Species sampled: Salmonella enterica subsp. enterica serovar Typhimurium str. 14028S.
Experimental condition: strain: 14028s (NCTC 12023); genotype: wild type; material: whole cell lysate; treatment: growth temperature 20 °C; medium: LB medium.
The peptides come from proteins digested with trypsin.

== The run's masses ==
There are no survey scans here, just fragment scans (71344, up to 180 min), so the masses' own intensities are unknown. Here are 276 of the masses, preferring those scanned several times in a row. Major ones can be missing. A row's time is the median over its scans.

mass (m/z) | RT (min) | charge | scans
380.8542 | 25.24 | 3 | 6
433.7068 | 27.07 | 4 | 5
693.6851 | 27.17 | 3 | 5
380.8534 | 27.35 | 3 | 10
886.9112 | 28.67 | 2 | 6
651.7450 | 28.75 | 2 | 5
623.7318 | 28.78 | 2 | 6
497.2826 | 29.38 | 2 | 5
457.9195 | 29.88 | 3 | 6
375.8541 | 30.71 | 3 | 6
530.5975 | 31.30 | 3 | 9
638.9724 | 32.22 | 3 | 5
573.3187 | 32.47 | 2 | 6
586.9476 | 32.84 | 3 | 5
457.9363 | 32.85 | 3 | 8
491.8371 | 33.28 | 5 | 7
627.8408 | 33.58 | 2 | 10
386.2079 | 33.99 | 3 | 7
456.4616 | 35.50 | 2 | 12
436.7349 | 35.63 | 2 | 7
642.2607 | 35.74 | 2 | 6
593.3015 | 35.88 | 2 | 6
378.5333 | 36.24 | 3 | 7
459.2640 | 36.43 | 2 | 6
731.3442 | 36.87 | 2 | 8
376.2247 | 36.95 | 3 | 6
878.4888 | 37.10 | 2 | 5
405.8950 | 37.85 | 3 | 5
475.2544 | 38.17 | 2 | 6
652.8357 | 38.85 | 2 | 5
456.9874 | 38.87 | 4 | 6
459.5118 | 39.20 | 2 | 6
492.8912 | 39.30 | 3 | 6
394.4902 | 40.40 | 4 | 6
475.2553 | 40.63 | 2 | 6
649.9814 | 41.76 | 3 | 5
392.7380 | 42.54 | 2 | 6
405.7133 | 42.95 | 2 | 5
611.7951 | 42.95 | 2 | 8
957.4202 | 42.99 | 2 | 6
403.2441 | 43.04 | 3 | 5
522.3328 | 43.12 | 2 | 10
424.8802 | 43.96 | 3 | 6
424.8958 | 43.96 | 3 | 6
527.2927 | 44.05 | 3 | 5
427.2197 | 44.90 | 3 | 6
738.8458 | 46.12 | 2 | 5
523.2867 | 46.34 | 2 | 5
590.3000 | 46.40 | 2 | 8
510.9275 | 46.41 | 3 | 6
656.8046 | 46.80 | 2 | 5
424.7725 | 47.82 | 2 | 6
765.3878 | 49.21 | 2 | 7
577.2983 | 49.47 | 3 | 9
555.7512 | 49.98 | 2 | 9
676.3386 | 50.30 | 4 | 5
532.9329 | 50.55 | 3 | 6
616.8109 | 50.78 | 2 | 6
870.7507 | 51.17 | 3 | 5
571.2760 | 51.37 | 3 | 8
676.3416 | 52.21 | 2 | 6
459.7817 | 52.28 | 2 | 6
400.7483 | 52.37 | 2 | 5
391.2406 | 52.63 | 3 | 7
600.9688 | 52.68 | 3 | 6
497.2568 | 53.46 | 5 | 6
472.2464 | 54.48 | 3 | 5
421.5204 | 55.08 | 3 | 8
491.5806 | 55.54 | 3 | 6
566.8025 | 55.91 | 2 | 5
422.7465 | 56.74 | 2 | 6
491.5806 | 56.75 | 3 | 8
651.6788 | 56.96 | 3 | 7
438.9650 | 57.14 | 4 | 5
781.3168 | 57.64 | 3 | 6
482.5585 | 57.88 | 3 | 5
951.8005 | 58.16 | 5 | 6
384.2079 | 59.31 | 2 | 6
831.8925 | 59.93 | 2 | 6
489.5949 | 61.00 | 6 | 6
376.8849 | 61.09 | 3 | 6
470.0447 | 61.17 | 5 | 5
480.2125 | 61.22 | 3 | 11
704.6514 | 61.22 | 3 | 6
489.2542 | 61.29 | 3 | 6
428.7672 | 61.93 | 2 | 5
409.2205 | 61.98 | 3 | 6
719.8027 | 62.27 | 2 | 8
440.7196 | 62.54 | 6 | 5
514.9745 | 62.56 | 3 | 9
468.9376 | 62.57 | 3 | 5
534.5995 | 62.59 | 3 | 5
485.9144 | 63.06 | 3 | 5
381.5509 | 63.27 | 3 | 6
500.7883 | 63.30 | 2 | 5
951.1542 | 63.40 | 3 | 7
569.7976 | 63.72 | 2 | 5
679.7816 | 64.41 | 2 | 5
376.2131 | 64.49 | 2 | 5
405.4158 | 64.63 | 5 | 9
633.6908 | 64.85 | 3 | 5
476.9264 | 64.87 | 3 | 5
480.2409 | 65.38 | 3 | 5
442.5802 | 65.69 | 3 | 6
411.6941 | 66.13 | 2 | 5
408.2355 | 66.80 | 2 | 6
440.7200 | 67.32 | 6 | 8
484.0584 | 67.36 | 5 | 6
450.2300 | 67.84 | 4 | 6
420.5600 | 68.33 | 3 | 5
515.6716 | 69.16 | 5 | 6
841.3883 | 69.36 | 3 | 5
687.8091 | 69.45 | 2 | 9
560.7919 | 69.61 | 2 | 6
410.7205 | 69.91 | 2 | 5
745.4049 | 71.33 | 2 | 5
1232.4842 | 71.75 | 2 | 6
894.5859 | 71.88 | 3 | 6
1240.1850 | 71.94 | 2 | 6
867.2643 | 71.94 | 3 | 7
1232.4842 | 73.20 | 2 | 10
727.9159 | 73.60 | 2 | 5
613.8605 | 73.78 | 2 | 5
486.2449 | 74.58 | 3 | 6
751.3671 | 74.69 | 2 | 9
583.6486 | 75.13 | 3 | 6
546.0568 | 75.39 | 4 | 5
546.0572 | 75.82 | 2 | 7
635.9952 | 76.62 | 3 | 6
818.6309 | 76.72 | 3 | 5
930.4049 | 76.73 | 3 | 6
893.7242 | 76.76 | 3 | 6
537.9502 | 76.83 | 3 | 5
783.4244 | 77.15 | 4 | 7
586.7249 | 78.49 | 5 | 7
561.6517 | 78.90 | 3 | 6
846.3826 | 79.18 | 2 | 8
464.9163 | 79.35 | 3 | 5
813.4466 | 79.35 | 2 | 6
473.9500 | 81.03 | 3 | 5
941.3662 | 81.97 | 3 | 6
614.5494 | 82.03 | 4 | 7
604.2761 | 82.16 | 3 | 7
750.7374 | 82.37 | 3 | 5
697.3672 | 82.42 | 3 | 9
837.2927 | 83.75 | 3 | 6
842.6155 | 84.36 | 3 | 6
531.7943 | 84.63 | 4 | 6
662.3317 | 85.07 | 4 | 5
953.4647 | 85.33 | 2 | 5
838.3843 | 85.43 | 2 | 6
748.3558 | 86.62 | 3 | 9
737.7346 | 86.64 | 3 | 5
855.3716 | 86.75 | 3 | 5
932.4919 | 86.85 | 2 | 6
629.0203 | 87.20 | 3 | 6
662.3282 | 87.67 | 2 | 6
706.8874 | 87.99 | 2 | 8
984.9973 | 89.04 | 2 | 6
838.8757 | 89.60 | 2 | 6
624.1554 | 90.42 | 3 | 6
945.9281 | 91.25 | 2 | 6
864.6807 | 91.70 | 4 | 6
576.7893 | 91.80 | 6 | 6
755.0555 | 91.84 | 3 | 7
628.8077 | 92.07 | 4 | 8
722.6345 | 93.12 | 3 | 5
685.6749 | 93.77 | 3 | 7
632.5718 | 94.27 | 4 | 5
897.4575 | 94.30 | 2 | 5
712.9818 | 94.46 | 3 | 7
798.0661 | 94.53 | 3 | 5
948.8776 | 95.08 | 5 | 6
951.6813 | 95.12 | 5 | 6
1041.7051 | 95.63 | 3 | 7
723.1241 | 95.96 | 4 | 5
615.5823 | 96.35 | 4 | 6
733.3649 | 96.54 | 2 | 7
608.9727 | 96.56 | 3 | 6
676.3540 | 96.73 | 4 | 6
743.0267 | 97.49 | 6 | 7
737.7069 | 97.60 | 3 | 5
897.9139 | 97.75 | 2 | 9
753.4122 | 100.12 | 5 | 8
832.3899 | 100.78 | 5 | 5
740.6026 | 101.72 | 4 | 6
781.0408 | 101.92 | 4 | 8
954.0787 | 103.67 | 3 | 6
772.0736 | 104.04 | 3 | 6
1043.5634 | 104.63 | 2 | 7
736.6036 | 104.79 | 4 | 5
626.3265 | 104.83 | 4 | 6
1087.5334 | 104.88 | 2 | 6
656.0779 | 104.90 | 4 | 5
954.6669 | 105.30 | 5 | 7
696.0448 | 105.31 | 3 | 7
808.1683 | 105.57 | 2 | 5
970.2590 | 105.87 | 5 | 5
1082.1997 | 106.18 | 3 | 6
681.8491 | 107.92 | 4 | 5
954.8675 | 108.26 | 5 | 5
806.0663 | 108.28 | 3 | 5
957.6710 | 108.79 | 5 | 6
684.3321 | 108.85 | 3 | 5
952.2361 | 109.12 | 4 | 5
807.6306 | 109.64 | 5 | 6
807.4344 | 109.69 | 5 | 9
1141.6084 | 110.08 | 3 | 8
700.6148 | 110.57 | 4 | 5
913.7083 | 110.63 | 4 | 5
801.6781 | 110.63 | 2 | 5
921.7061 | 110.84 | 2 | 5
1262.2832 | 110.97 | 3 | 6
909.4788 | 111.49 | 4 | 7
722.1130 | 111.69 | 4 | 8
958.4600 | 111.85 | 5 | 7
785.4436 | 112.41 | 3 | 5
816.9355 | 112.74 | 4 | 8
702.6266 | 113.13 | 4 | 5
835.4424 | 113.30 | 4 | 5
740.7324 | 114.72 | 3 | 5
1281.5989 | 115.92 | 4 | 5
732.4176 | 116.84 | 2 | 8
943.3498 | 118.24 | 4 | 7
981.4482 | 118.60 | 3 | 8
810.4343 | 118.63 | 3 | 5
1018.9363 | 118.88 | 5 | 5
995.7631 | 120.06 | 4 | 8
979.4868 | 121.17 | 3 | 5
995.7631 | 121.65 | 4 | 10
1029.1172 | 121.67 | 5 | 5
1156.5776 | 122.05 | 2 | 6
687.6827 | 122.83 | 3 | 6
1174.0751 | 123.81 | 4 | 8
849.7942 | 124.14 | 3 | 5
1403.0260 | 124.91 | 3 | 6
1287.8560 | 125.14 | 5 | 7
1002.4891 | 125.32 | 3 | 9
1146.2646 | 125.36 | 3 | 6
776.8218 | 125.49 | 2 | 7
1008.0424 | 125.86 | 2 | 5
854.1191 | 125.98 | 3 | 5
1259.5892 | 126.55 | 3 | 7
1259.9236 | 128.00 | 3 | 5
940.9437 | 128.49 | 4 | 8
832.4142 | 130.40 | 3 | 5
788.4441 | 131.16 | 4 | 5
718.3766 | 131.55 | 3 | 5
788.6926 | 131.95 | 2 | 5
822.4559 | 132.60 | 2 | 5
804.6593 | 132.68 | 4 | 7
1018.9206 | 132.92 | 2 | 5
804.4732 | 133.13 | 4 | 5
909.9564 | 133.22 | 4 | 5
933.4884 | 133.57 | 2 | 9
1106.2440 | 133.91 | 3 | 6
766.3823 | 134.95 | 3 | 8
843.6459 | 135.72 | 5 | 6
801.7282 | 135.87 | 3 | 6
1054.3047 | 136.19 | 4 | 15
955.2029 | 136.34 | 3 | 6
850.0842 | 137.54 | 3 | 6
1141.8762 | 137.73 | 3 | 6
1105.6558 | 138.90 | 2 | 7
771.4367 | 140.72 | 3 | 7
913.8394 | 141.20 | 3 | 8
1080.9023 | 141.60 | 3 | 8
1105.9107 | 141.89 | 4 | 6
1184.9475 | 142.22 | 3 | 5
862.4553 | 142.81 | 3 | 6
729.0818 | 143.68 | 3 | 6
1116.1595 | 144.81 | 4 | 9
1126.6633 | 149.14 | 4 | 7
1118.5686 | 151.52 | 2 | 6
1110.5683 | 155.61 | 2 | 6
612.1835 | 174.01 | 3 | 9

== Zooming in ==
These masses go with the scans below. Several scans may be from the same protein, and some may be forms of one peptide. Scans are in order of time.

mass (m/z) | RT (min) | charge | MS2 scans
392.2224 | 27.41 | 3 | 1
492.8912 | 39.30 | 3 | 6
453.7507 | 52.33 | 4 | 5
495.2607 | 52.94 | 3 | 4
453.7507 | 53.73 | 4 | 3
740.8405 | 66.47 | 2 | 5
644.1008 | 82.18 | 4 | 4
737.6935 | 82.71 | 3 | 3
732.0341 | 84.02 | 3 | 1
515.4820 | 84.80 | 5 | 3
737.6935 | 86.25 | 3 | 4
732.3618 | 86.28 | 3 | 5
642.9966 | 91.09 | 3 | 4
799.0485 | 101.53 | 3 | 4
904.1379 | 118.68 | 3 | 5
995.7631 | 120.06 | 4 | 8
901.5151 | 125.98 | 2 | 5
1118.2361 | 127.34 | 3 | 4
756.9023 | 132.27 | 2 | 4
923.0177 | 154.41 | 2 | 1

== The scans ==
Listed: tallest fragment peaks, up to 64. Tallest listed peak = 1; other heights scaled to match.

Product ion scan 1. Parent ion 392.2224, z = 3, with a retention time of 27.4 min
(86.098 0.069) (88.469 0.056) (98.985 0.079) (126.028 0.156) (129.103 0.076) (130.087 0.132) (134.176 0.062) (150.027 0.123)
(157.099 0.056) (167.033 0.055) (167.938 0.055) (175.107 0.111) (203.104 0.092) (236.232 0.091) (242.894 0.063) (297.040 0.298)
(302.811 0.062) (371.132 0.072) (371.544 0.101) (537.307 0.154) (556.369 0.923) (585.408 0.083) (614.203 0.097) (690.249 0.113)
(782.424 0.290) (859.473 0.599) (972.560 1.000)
Top candidate: TTLSTDPKRR
Reliability: strong
Runners-up: -
Peak assignments:
- 556.37: y(4)
- 859.47: y(7)
- 972.56: y(8)
- 537.31: y(9)^2
- 203.10: b(2)
- 175.11: a(2)
- 86.10: Imm-L/I

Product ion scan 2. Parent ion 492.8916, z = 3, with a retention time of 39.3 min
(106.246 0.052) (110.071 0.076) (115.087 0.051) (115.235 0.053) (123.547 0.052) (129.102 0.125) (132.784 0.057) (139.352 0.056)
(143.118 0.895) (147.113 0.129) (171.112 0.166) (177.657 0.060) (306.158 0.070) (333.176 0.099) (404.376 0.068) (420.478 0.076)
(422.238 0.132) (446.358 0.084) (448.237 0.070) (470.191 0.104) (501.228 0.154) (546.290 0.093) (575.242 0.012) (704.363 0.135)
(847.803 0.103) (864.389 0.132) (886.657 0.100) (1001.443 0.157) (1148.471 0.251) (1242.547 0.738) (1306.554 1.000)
Top candidate: GIASM[Oxidation]HC[Carbamidomethyl]SANVGEK
Reliability: very strong
Runners-up: -
Peak assignments:
- 147.11: y(1)
- 333.18: y(3)
- 546.29: y(5)
- 704.36: y(7)
- 864.39: y(8)
- 1001.44: y(9)
- 501.23: y(9)^2
- 1148.47: y(10)
- 1306.55: y(12)
- 171.11: b(2)
- 129.10: y(1)-H2O
- 1242.55: y(12)-CH4SO
- 143.12: a(2)
- 110.07: Imm-H

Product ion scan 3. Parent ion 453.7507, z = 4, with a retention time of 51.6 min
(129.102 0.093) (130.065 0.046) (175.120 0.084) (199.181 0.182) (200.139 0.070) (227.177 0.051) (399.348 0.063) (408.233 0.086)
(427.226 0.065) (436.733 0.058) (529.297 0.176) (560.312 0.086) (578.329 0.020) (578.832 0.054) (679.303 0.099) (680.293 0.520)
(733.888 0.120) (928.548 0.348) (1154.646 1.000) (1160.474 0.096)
Top candidate: LSKEAEPEIYHAIRR
Reliability: strong
Runners-up: -
Peak assignments:
- 175.12: y(1)
- 408.23: y(6)^2
- 928.55: y(7)
- 1154.65: y(9)
- 529.30: b(5)

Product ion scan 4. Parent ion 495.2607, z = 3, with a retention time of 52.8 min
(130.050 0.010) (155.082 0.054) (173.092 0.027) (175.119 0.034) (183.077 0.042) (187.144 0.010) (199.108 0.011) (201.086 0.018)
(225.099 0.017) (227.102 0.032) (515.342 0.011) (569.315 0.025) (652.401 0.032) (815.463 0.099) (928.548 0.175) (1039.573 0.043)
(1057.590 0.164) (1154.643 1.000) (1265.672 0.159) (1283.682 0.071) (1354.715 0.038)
Compared with scan 3, this peptide measures about 328.21 Da lighter. Shared peaks include that scan's y(1), y(7) and y(9). Shifted by that mass: that scan's b(5) to 201.09 (b(2) here).
Top candidate: EAEPEIYHAIRR
Reliability: very strong
Runners-up: -
Peak assignments:
- 175.12: y(1)
- 515.34: y(4)
- 652.40: y(5)
- 815.46: y(6)
- 928.55: y(7)
- 1057.59: y(8)
- 1154.64: y(9)
- 1283.68: y(10)
- 1354.72: y(11)
- 201.09: b(2)
- 1039.57: y(8)-H2O
- 569.32: y(9)-NH3^2
- 1265.67: y(10)-H2O
- 183.08: b(2)-H2O
- 173.09: a(2)
- 199.11: internal EP-CO
- 227.10: internal EP

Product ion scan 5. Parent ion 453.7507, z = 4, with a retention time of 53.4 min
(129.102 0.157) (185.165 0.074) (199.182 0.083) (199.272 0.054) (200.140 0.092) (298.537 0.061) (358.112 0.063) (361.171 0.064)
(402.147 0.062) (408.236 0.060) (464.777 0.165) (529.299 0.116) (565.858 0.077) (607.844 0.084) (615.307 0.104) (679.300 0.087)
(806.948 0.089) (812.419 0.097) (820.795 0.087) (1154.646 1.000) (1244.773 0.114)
Same precursor as scan 3, but 2 min later. Shared peaks include that scan's b(5), y(6)^2 and y(9).
Top candidate: LSKEAEPEIYHAIRR
Reliability: strong
Runners-up: -
Peak assignments:
- 408.24: y(6)^2
- 464.78: y(7)^2
- 1154.65: y(9)
- 529.30: b(5)

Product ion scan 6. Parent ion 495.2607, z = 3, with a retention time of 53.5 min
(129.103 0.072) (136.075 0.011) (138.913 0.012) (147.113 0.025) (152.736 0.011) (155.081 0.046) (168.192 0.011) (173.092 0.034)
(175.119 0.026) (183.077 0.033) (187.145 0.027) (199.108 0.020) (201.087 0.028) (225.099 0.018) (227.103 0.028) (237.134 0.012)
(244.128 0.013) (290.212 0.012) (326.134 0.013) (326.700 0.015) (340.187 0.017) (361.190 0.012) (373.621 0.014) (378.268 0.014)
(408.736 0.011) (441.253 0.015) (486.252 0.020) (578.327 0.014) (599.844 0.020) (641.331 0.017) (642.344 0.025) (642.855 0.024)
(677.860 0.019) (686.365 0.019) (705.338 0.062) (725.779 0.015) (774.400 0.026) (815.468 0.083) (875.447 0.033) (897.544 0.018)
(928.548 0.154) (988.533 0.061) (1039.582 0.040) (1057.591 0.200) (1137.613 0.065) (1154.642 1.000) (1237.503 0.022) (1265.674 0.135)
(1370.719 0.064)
The same precursor as scan 4. The peaks in common include that scan's b(2), y(1), y(6), y(7), y(8) and y(9).
Top candidate: EAEPEIYHAIRR
Reliability: very strong
Runners-up: -
Peak assignments:
- 175.12: y(1)
- 326.70: y(5)^2
- 815.47: y(6)
- 928.55: y(7)
- 1057.59: y(8)
- 1154.64: y(9)
- 642.34: y(10)^2
- 677.86: y(11)^2
- 201.09: b(2)
- 1039.58: y(8)-H2O
- 1137.61: y(9)-NH3
- 1265.67: y(10)-H2O
- 183.08: b(2)-H2O
- 173.09: a(2)
- 199.11: internal EP-CO
- 227.10: internal EP
- 340.19: internal PEI
- 136.08: Imm-Y

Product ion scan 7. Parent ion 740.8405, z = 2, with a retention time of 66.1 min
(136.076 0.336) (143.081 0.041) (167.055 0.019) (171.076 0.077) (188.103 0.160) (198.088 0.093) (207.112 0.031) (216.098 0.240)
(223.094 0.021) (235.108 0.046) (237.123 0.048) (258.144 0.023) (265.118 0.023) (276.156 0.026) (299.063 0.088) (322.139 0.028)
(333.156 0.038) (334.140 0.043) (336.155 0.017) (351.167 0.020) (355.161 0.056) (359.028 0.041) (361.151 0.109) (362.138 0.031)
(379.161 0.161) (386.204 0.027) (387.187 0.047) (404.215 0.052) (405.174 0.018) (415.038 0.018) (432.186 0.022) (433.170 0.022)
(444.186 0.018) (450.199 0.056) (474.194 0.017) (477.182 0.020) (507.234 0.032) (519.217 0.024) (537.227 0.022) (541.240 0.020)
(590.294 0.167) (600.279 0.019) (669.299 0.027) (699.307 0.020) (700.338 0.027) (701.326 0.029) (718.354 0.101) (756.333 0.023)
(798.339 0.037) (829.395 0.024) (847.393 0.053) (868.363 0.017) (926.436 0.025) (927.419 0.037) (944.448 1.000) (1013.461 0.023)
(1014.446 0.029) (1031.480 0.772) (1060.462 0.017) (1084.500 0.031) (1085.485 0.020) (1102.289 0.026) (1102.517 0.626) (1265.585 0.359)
Top candidate: NTYASPEQWQEK
Reliability: very strong
Runners-up: -
Peak assignments:
- 276.16: y(2)
- 404.22: y(3)
- 590.29: y(4)
- 718.35: y(5)
- 847.39: y(6)
- 944.45: y(7)
- 1031.48: y(8)
- 1102.52: y(9)
- 1265.59: y(10)
- 216.10: b(2)
- 379.16: b(3)
- 450.20: b(4)
- 537.23: b(5)
- 258.14: y(2)-H2O
- 386.20: y(3)-H2O
- 387.19: y(3)-NH3
- 700.34: y(5)-H2O
- 701.33: y(5)-NH3
- 926.44: y(7)-H2O
- 927.42: y(7)-NH3
- 1013.46: y(8)-H2O
- 1014.45: y(8)-NH3
- 507.23: y(8)-H2O^2
- 1084.50: y(9)-H2O
- 1085.49: y(9)-NH3
- 198.09: b(2)-H2O
- 361.15: b(3)-H2O
- 362.14: b(3)-NH3
- 432.19: b(4)-H2O
- 433.17: b(4)-NH3
- 519.22: b(5)-H2O
- 188.10: a(2)
- 351.17: a(3)
- 207.11: internal YA-CO
- 235.11: internal YA
- 237.12: internal TY-CO
- 265.12: internal TY
- 322.14: internal YAS
- 336.16: internal TYA
- 355.16: internal PEQ
- 444.19: internal EQW
- 541.24: internal PEQW
- 669.30: internal PEQWQ
- 798.34: internal PEQWQE
- 136.08: Imm-Y

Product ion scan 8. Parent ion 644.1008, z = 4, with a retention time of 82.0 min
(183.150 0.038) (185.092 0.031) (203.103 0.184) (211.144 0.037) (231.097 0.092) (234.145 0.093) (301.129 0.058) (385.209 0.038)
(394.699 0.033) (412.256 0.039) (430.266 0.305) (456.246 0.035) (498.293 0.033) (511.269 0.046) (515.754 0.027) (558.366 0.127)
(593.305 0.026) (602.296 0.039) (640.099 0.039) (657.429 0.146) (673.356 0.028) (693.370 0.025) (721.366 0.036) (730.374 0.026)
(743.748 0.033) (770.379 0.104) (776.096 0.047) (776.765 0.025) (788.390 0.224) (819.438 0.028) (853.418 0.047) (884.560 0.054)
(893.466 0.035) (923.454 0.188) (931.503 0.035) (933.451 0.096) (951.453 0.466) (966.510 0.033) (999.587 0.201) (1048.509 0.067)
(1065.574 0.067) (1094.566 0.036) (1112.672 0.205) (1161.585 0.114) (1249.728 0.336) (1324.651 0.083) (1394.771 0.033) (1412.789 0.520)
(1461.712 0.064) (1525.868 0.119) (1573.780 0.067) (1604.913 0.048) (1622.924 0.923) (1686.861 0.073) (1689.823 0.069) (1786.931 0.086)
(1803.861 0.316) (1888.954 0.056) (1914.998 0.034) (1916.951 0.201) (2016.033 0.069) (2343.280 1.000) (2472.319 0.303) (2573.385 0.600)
Top candidate: TENTRVSYPIYHIDNIVKPVSK
Reliability: very strong
Runners-up: -
Peak assignments:
- 234.15: y(2)
- 430.27: y(4)
- 558.37: y(5)
- 657.43: y(6)
- 884.56: y(8)
- 999.59: y(9)
- 1112.67: y(10)
- 1249.73: y(11)
- 1412.79: y(12)
- 1525.87: y(13)
- 1622.92: y(14)
- 743.75: y(19)^3
- 2343.28: y(20)
- 2472.32: y(21)
- 231.10: b(2)
- 788.39: b(7)
- 394.70: b(7)^2
- 951.45: b(8)
- 1048.51: b(9)
- 1161.59: b(10)
- 1324.65: b(11)
- 1461.71: b(12)
- 1689.82: b(14)
- 1803.86: b(15)
- 1916.95: b(16)
- 2016.03: b(17)
- 412.26: y(4)-H2O
- 1394.77: y(12)-H2O
- 1604.91: y(14)-H2O
- 770.38: b(7)-H2O
- 933.45: b(8)-H2O
- 515.75: b(9)-H2O^2
- 203.10: a(2)
- 923.45: a(8)
- 1888.95: a(16)
- 2573.39: precursor
- 183.15: internal PI-CO
- 211.14: internal PI
- 301.13: internal YH
- 456.25: internal IDNI
- 511.27: internal PIYH

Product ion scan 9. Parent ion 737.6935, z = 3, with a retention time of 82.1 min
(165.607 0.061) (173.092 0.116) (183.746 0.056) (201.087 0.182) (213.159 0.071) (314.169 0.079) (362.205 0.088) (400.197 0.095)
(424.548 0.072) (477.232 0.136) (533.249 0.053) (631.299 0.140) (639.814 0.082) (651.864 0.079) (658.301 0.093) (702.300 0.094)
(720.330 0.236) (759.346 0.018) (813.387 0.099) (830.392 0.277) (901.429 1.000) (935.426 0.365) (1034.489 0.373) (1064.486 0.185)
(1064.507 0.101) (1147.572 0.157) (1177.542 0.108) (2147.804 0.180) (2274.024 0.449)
Top candidate: RM[Oxidation]QAAGAQAYLVNTGWN[Deamidated]GTGK
Reliability: strong
Runners-up: -
Peak assignments:
- 362.21: y(4)
- 477.23: y(5)
- 720.33: y(7)
- 935.43: y(9)
- 1034.49: y(10)
- 1147.57: y(11)
- 631.30: b(6)
- 830.39: b(8)
- 901.43: b(9)
- 1064.49: b(10)
- 173.09: y(4)-NH3^2
- 213.16: internal LV

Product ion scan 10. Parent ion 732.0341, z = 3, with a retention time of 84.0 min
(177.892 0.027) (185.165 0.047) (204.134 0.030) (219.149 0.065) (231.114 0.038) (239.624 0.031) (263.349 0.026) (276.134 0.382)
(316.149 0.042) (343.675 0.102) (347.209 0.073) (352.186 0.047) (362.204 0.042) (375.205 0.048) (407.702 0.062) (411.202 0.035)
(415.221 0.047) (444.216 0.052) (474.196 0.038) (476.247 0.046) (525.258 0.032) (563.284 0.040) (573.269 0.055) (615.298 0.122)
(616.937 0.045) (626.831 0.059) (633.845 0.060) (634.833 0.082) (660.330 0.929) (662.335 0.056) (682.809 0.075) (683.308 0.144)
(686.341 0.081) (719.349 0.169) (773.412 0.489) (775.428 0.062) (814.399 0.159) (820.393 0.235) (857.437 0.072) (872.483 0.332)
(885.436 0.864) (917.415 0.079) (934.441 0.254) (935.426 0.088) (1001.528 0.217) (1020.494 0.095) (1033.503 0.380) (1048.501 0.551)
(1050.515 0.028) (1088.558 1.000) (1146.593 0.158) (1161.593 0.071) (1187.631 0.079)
Top candidate: RMQAAGAQAYLVNTGWNGTGK
Reliability: very strong
Runners-up: -
Peak assignments:
- 204.13: y(2)
- 362.20: y(4)
- 476.25: y(5)
- 662.34: y(6)
- 719.35: y(7)
- 820.39: y(8)
- 934.44: y(9)
- 1033.50: y(10)
- 1146.59: y(11)
- 615.30: b(6)
- 686.34: b(7)
- 343.68: b(7)^2
- 814.40: b(8)
- 407.70: b(8)^2
- 885.44: b(9)
- 1048.50: b(10)
- 1161.59: b(11)
- 917.42: y(9)-NH3
- 857.44: a(9)

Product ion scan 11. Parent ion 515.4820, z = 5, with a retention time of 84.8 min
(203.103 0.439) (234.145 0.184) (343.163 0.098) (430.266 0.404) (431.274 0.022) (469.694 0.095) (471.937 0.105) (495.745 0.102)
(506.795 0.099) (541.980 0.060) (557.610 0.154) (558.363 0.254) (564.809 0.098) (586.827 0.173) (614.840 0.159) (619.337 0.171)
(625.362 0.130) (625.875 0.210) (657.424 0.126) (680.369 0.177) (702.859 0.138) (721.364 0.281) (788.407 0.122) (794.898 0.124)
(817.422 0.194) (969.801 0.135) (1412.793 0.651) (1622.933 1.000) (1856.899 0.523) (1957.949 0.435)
Same neutral mass as scan 8, in a different charge state, but 3 min later. Shared peaks include scan 8's y(2), y(4), y(5), y(6), y(12) and y(14).
Top candidate: TENTRVSYPIYHIDNIVKPVSK
Reliability: strong
Runners-up: -
Peak assignments:
- 234.15: y(2)
- 430.27: y(4)
- 558.36: y(5)
- 657.42: y(6)
- 625.36: y(11)^2
- 1412.79: y(12)
- 1622.93: y(14)
- 203.10: a(2)
- 343.16: internal IDN

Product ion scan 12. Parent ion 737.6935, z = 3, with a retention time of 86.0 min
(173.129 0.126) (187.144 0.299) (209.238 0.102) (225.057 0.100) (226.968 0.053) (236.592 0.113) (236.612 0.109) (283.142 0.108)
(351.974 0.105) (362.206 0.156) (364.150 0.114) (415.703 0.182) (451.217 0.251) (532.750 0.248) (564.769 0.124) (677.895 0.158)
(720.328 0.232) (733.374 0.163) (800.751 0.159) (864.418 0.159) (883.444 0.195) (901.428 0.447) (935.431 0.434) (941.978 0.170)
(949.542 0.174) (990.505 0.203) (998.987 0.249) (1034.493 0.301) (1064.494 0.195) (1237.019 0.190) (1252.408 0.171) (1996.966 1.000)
The same precursor as scan 9, but 4 min later. The peaks in common include scan 9's b(9), b(10), y(4), y(7), y(9) and y(10).
Top candidate: RM[Oxidation]QAAGAQAYLVNTGWN[Deamidated]GTGK
Reliability: strong
Runners-up: -
Peak assignments:
- 362.21: y(4)
- 720.33: y(7)
- 935.43: y(9)
- 1034.49: y(10)
- 415.70: b(8)^2
- 901.43: b(9)
- 451.22: b(9)^2
- 1064.49: b(10)
- 532.75: b(10)^2

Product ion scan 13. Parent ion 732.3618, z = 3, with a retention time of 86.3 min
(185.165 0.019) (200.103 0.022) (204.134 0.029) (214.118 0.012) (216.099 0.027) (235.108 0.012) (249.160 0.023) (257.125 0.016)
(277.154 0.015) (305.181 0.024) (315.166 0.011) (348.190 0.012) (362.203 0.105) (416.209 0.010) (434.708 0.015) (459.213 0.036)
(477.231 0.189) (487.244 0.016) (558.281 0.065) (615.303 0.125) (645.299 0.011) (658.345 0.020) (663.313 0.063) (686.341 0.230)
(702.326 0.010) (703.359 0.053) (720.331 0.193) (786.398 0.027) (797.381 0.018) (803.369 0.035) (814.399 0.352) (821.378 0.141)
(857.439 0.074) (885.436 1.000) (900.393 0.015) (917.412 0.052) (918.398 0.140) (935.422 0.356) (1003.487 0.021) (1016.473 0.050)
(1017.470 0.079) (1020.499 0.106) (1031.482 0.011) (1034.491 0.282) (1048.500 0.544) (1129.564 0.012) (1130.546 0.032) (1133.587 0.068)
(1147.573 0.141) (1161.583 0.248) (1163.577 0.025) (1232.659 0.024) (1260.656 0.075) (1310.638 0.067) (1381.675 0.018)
Compared with scan 10, the neutral mass is about 0.98 Da heavier. Shared peaks include that scan's b(6), b(7), b(8), b(9), b(10), b(11), y(2) and y(4). Shifted by that mass: that scan's y(5) to 477.23, y(6) to 663.31, y(7) to 720.33, y(8) to 821.38, y(9) to 935.42.
Top candidate: RMQAAGAQAYLVNTGWN[Deamidated]GTGK
Reliability: very strong
Runners-up: -
Peak assignments:
- 204.13: y(2)
- 305.18: y(3)
- 362.20: y(4)
- 477.23: y(5)
- 663.31: y(6)
- 720.33: y(7)
- 821.38: y(8)
- 935.42: y(9)
- 1034.49: y(10)
- 1147.57: y(11)
- 1310.64: y(12)
- 1381.68: y(13)
- 416.21: b(3)
- 487.24: b(4)
- 558.28: b(5)
- 615.30: b(6)
- 686.34: b(7)
- 814.40: b(8)
- 885.44: b(9)
- 1048.50: b(10)
- 1161.58: b(11)
- 1260.66: b(12)
- 645.30: y(6)-H2O
- 702.33: y(7)-H2O
- 803.37: y(8)-H2O
- 917.41: y(9)-H2O
- 918.40: y(9)-NH3
- 1016.47: y(10)-H2O
- 1017.47: y(10)-NH3
- 1129.56: y(11)-H2O
- 1130.55: y(11)-NH3
- 434.71: b(9)-NH3^2
- 1031.48: b(10)-NH3
- 658.35: a(7)
- 857.44: a(9)
- 1020.50: a(10)
- 1133.59: a(11)
- 1232.66: a(12)
- 200.10: internal QA
- 214.12: internal VN
- 216.10: internal NT
- 235.11: internal AY
- 249.16: internal YL-CO
- 257.13: internal GAQ
- 277.15: internal YL
- 315.17: internal VNT
- 348.19: internal AYL

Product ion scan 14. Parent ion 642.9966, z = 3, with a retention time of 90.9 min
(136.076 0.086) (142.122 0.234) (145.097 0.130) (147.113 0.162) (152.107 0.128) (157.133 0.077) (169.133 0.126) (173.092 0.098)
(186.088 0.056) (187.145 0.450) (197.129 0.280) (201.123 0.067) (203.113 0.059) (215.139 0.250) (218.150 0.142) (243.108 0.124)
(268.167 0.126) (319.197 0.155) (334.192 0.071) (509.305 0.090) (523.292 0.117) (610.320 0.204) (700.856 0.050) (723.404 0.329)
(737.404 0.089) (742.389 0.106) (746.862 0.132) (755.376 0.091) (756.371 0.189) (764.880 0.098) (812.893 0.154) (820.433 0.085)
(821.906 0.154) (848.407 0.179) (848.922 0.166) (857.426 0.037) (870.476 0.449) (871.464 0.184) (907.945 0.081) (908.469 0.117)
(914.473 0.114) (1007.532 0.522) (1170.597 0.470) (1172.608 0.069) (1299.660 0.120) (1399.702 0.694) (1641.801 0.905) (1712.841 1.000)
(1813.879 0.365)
Top candidate: LTANQTQYHFLSGFTAK
Reliability: very strong
Runners-up: -
Peak assignments:
- 147.11: y(1)
- 218.15: y(2)
- 319.20: y(3)
- 523.29: y(5)
- 610.32: y(6)
- 723.40: y(7)
- 870.48: y(8)
- 1007.53: y(9)
- 1170.60: y(10)
- 1399.70: y(12)
- 1641.80: y(14)
- 1712.84: y(15)
- 1813.88: y(16)
- 215.14: b(2)
- 201.12: y(2)-NH3
- 755.38: y(13)-H2O^2
- 812.89: y(14)-NH3^2
- 848.41: y(15)-NH3^2
- 197.13: b(2)-H2O
- 268.17: b(3)-H2O
- 1299.66: b(11)-H2O
- 187.15: a(2)
- 145.10: internal TA-CO
- 173.09: internal TA
- 186.09: internal AN
- 243.11: internal NQ
- 136.08: Imm-Y

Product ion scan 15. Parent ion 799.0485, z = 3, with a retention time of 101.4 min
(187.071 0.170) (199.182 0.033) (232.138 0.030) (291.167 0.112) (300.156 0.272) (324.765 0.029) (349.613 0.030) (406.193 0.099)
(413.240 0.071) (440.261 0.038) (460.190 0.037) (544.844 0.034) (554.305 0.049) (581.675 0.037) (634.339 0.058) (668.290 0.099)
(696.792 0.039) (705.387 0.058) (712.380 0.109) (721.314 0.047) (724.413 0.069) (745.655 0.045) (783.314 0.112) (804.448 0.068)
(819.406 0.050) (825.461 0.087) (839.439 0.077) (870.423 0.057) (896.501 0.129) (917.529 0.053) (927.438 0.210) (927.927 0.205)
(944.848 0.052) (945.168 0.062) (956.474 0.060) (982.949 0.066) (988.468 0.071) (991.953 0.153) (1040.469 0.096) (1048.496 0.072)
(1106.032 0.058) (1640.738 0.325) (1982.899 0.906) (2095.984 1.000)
Top candidate: DALLENVTVREDGTVDFDDGSK
Reliability: very strong
Runners-up: -
Peak assignments:
- 291.17: y(3)
- 406.19: y(4)
- 668.29: y(6)
- 783.31: y(7)
- 1640.74: y(15)
- 927.44: y(17)^2
- 1982.90: y(18)
- 991.95: y(18)^2
- 2095.98: y(19)
- 1048.50: y(19)^2
- 187.07: b(2)
- 300.16: b(3)
- 413.24: b(4)
- 982.95: y(18)-H2O^2
Probable second peptide in the scan: SLGQFNLDGINPAPR (2+), giving y(4) 440.26, y(5) 554.31, y(7) 724.41, y(8) 839.44

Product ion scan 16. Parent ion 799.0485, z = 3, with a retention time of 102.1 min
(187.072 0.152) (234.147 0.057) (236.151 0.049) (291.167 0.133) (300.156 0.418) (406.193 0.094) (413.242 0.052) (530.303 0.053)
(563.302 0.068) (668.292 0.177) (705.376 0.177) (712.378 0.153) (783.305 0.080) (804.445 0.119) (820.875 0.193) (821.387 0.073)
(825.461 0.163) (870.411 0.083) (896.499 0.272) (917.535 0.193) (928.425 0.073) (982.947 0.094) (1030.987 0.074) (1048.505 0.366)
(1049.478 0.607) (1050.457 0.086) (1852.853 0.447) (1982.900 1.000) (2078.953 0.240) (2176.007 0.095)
The same precursor as scan 15. Shared peaks include scan 15's b(2), b(3), b(4), y(3), y(4), y(6), y(18) and y(19)^2.
Top candidate: DALLENVTVREDGTVDFDDGSK
Reliability: strong
Runners-up: -
Peak assignments:
- 234.15: y(2)
- 291.17: y(3)
- 406.19: y(4)
- 668.29: y(6)
- 820.88: y(15)^2
- 870.41: y(16)^2
- 1982.90: y(18)
- 1048.51: y(19)^2
- 187.07: b(2)
- 300.16: b(3)
- 413.24: b(4)
- 982.95: y(18)-H2O^2
- 2078.95: y(19)-NH3

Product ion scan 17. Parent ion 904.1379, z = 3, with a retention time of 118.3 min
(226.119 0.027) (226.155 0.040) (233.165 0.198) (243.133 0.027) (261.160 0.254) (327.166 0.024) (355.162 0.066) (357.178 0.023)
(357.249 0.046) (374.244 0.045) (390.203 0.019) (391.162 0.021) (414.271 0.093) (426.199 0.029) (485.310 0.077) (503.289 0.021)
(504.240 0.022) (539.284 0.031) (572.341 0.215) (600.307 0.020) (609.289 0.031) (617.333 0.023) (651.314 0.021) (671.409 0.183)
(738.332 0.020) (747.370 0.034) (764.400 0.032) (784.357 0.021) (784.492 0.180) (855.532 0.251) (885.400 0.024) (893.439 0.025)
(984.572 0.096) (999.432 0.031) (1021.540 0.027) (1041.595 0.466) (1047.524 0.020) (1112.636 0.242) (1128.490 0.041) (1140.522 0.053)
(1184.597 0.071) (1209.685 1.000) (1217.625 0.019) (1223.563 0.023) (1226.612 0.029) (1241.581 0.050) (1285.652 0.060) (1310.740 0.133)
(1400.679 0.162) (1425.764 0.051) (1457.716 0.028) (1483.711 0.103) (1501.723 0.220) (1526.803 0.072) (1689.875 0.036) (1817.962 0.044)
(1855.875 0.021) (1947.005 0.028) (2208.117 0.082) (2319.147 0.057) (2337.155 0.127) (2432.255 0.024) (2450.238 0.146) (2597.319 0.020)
Top candidate: LFIENFEKYTDTPAGEALVSAGPKL
Reliability: very strong
Runners-up: -
Peak assignments:
- 357.25: y(3)
- 414.27: y(4)
- 485.31: y(5)
- 572.34: y(6)
- 671.41: y(7)
- 784.49: y(8)
- 855.53: y(9)
- 984.57: y(10)
- 1041.60: y(11)
- 1112.64: y(12)
- 1209.69: y(13)
- 1310.74: y(14)
- 1425.76: y(15)
- 1526.80: y(16)
- 1689.88: y(17)
- 1817.96: y(18)
- 1947.01: y(19)
- 2208.12: y(21)
- 2337.16: y(22)
- 2450.24: y(23)
- 2597.32: y(24)
- 261.16: b(2)
- 374.24: b(3)
- 503.29: b(4)
- 617.33: b(5)
- 764.40: b(6)
- 893.44: b(7)
- 1021.54: b(8)
- 1184.60: b(9)
- 1285.65: b(10)
- 1400.68: b(11)
- 1501.72: b(12)
- 1855.88: b(16)
- 2319.15: y(22)-H2O
- 2432.26: y(23)-H2O
- 600.31: b(5)-NH3
- 747.37: b(6)-NH3
- 1483.71: b(12)-H2O
- 233.17: a(2)
- 226.12: internal PAG
- 226.16: internal PK
- 243.13: internal IE
- 327.17: internal TPAG
- 355.16: internal PAGE
- 357.18: internal IEN
- 390.20: internal FIE
- 391.16: internal ENF
- 426.20: internal PAGEA
- 539.28: internal PAGEAL

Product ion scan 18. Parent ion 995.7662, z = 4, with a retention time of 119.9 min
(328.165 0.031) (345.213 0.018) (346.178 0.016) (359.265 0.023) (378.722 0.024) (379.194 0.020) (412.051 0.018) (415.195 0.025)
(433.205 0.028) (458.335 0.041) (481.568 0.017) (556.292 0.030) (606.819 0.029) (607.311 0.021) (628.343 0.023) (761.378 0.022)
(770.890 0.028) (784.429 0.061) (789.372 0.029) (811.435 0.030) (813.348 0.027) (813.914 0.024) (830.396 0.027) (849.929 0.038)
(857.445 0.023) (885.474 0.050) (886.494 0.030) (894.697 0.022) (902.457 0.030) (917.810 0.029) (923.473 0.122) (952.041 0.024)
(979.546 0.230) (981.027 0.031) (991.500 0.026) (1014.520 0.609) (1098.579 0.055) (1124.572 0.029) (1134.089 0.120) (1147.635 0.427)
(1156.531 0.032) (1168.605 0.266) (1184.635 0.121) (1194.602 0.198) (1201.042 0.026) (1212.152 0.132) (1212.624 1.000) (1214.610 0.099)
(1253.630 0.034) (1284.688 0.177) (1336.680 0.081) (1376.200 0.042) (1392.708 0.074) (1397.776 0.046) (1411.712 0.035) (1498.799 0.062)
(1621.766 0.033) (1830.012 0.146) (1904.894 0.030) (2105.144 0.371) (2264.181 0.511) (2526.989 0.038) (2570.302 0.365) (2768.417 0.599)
Top candidate: LAGTERGVTEPTPTFSAC[Carbamidomethyl]FGAAFLTLHPTQYAEVLVK
Reliability: strong
Runners-up: -
Peak assignments:
- 359.27: y(3)
- 458.34: y(4)
- 1147.64: y(10)
- 1284.69: y(11)
- 1397.78: y(12)
- 1498.80: y(13)
- 1830.01: y(16)
- 979.55: y(18)^2
- 2105.14: y(19)
- 1168.61: y(21)^2
- 2570.30: y(23)
- 857.45: y(23)^3
- 2768.42: y(25)
- 923.47: y(25)^3
- 628.34: b(6)
- 784.43: b(8)
- 885.47: b(9)
- 1014.52: b(10)
- 556.29: b(11)^2
- 1212.62: b(12)
- 606.82: b(12)^2
- 1124.57: y(20)-NH3^2
- 1376.20: y(25)-NH3^2
- 1194.60: b(12)-H2O
- 1392.71: b(14)-H2O
- 770.89: b(15)-NH3^2
- 813.91: b(16)-H2O^2
- 849.93: b(17)-NH3^2
- 991.50: precursor-NH3^4
- 328.17: internal PTF-H2O
- 346.18: internal PTF
- 433.21: internal PTFS

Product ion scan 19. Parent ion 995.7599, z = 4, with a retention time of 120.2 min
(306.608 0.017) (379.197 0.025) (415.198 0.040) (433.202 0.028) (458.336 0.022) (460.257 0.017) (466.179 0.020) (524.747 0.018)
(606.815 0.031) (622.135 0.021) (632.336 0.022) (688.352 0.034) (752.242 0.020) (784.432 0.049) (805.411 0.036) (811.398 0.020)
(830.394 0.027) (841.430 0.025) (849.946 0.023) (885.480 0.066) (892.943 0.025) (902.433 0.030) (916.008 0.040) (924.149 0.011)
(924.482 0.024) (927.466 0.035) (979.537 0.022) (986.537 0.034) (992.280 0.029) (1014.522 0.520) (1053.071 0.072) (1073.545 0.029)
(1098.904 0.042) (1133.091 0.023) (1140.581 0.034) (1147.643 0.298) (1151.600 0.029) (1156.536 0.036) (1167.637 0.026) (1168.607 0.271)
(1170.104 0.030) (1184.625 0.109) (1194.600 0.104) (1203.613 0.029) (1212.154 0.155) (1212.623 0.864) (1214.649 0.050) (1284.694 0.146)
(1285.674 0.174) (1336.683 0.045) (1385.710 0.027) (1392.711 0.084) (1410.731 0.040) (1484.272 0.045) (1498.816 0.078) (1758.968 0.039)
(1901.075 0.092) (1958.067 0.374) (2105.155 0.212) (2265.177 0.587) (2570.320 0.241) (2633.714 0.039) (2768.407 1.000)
Same precursor as scan 18 and at about the same time. Recurring here: that scan's y(10), y(11), y(13), y(18)^2, y(19), y(21)^2, y(23) and y(25).
Top candidate: LAGTERGVTEPTPTFSAC[Carbamidomethyl]FGAAFLTLHPTQYAEVLVK
Reliability: strong
Runners-up: -
Peak assignments:
- 458.34: y(4)
- 1147.64: y(10)
- 1284.69: y(11)
- 1498.82: y(13)
- 1758.97: y(15)
- 1901.08: y(17)
- 1958.07: y(18)
- 979.54: y(18)^2
- 2105.16: y(19)
- 1053.07: y(19)^2
- 2265.18: y(20)
- 1133.09: y(20)^2
- 1168.61: y(21)^2
- 2570.32: y(23)
- 1285.67: y(23)^2
- 2768.41: y(25)
- 784.43: b(8)
- 885.48: b(9)
- 1014.52: b(10)
- 1212.62: b(12)
- 606.82: b(12)^2
- 1410.73: b(14)
- 1203.61: y(22)-NH3^2
- 1194.60: b(12)-H2O
- 1392.71: b(14)-H2O
- 1184.63: a(12)
- 466.18: internal FSAC[Carbamidomethyl]

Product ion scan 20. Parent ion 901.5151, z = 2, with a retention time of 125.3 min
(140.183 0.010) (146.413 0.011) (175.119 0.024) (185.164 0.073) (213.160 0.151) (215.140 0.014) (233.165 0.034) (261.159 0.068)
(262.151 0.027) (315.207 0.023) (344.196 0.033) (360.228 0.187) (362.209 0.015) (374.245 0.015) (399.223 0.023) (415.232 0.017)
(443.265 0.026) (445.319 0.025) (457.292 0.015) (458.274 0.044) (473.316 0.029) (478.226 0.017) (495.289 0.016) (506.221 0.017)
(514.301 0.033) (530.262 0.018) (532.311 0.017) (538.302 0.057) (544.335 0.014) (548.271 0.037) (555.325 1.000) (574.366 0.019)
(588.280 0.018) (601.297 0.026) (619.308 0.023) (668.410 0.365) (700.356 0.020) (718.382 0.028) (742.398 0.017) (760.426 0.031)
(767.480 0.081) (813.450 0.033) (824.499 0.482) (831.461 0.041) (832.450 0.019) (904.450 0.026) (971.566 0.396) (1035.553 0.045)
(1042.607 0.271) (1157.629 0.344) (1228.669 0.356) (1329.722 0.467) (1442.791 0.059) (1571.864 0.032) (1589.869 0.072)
Top candidate: VIFLTADAFGVLPPVSR
Reliability: very strong
Runners-up: -
Peak assignments:
- 175.12: y(1)
- 262.15: y(2)
- 458.27: y(4)
- 555.33: y(5)
- 668.41: y(6)
- 767.48: y(7)
- 824.50: y(8)
- 971.57: y(9)
- 1042.61: y(10)
- 1157.63: y(11)
- 1228.67: y(12)
- 1329.72: y(13)
- 1442.79: y(14)
- 1589.87: y(15)
- 213.16: b(2)
- 360.23: b(3)
- 473.32: b(4)
- 574.37: b(5)
- 760.43: b(7)
- 831.46: b(8)
- 1035.55: b(10)
- 344.20: y(3)-NH3
- 538.30: y(5)-NH3
- 1571.86: y(15)-H2O
- 813.45: b(8)-H2O
- 185.16: a(2)
- 445.32: a(4)
- 215.14: internal LT
- 233.17: internal IF-CO
- 261.16: internal IF
- 362.21: internal FLT
- 374.25: internal IFL

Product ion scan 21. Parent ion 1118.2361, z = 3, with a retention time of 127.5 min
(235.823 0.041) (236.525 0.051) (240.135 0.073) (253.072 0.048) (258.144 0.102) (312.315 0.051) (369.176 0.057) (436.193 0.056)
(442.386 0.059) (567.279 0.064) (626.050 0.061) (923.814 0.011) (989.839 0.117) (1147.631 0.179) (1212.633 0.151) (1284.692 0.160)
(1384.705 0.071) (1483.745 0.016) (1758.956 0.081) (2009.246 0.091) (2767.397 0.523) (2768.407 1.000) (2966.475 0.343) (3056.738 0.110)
Relative to scan 19, this peptide measures about 627.32 Da lighter. The peaks in common include that scan's y(10), y(11), y(15) and y(25).
Top candidate: GVTEPTPTFSAC[Carbamidomethyl]FGAAFLTLHPTQYAEVLVK
Reliability: weak
Runners-up: -
Peak assignments:
- 1147.63: y(10)
- 1284.69: y(11)
- 1758.96: y(15)
- 2768.41: y(25)
- 1384.71: y(25)^2
- 2966.48: y(27)
- 1483.75: y(27)^2
- 258.14: b(3)
- 240.14: b(3)-H2O
- 369.18: b(4)-H2O
- 567.28: b(6)-H2O

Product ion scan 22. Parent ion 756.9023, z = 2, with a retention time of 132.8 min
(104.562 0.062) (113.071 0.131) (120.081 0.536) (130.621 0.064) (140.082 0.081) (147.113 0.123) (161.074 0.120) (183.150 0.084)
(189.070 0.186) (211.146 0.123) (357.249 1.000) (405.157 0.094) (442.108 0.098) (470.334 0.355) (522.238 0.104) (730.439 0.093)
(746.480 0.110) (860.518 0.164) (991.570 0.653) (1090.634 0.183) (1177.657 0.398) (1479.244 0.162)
Top candidate: GMFSVMNYLLPLK
Reliability: very strong
Runners-up: -
Peak assignments:
- 147.11: y(1)
- 357.25: y(3)
- 470.33: y(4)
- 746.48: y(6)
- 860.52: y(7)
- 991.57: y(8)
- 1090.63: y(9)
- 1177.66: y(10)
- 189.07: b(2)
- 522.24: b(5)
- 405.16: b(4)-H2O
- 161.07: a(2)
- 183.15: internal LP-CO
- 211.15: internal LP
- 120.08: Imm-F

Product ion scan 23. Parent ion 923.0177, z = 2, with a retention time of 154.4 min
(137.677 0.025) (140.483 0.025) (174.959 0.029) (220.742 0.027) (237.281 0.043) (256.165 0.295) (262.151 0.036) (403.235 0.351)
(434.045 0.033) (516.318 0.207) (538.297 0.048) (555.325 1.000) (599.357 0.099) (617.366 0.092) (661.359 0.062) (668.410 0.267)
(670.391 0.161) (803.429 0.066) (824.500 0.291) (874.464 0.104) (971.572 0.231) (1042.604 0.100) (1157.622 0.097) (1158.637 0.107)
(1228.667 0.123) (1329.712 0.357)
Compared with scan 20, this peptide measures about 43.01 Da heavier. Recurring here: scan 20's y(5), y(6), y(8), y(9), y(10), y(11), y(12) and y(13). Moved by the same mass: that scan's b(2) to 256.17, b(3) to 403.24, b(4) to 516.32, b(5) to 617.37, b(7) to 803.43.
Top candidate: [Carbamyl]-VIFLTADAFGVLPPVSR
Reliability: strong
Runners-up: -
Peak assignments:
- 262.15: y(2)
- 555.33: y(5)
- 668.41: y(6)
- 824.50: y(8)
- 971.57: y(9)
- 1042.60: y(10)
- 1157.62: y(11)
- 1228.67: y(12)
- 1329.71: y(13)
- 256.17: b(2)
- 403.24: b(3)
- 516.32: b(4)
- 617.37: b(5)
- 803.43: b(7)
- 874.46: b(8)
- 538.30: y(5)-NH3
- 599.36: b(5)-H2O
- 670.39: b(6)-H2O

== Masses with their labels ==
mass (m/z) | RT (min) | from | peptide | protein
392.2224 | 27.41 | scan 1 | TTLSTDPKRR | pckA
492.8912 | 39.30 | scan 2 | GIASM[Oxidation]HC[Carbamidomethyl]SANVGEK | pckA
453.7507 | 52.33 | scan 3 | LSKEAEPEIYHAIRR | pckA
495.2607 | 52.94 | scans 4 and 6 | EAEPEIYHAIRR | pckA
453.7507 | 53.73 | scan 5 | LSKEAEPEIYHAIRR | pckA
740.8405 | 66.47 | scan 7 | NTYASPEQWQEK | pckA
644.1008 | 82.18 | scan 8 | TENTRVSYPIYHIDNIVKPVSK | pckA
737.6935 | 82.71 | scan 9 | RM[Oxidation]QAAGAQAYLVNTGWN[Deamidated]GTGK | pckA
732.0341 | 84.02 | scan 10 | RMQAAGAQAYLVNTGWNGTGK | pckA
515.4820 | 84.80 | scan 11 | TENTRVSYPIYHIDNIVKPVSK | pckA
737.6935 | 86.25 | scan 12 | RM[Oxidation]QAAGAQAYLVNTGWN[Deamidated]GTGK | pckA
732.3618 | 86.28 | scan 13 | RMQAAGAQAYLVNTGWN[Deamidated]GTGK | pckA
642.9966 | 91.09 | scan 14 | LTANQTQYHFLSGFTAK | pckA
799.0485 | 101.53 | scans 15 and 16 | DALLENVTVREDGTVDFDDGSK | pckA
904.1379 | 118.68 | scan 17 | LFIENFEKYTDTPAGEALVSAGPKL | pckA
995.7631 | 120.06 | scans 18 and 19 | LAGTERGVTEPTPTFSAC[Carbamidomethyl]FGAAFLTLHPTQYAEVLVK | pckA
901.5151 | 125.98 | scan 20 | VIFLTADAFGVLPPVSR | pckA
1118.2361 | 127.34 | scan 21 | GVTEPTPTFSAC[Carbamidomethyl]FGAAFLTLHPTQYAEVLVK (uncertain) | pckA, if the peptide is right
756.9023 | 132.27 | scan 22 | GMFSVMNYLLPLK | pckA
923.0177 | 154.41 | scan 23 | [Carbamyl]-VIFLTADAFGVLPPVSR | pckA

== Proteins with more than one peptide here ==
- Scans 1, 2, 3, 4, 5, 6, 7, 8, 9, 10, 11, 12, 13, 14, 15, 16, 17, 18, 19, 20, 22 and 23: 13 peptides of Phosphoenolpyruvate carboxykinase (ATP) (pckA, Q8Z216). These scans cover residues 213-239, 254-263, 291-349, 356-447, 497-508 and 515-539 of its 539 residues. Scan 21 may belong here too.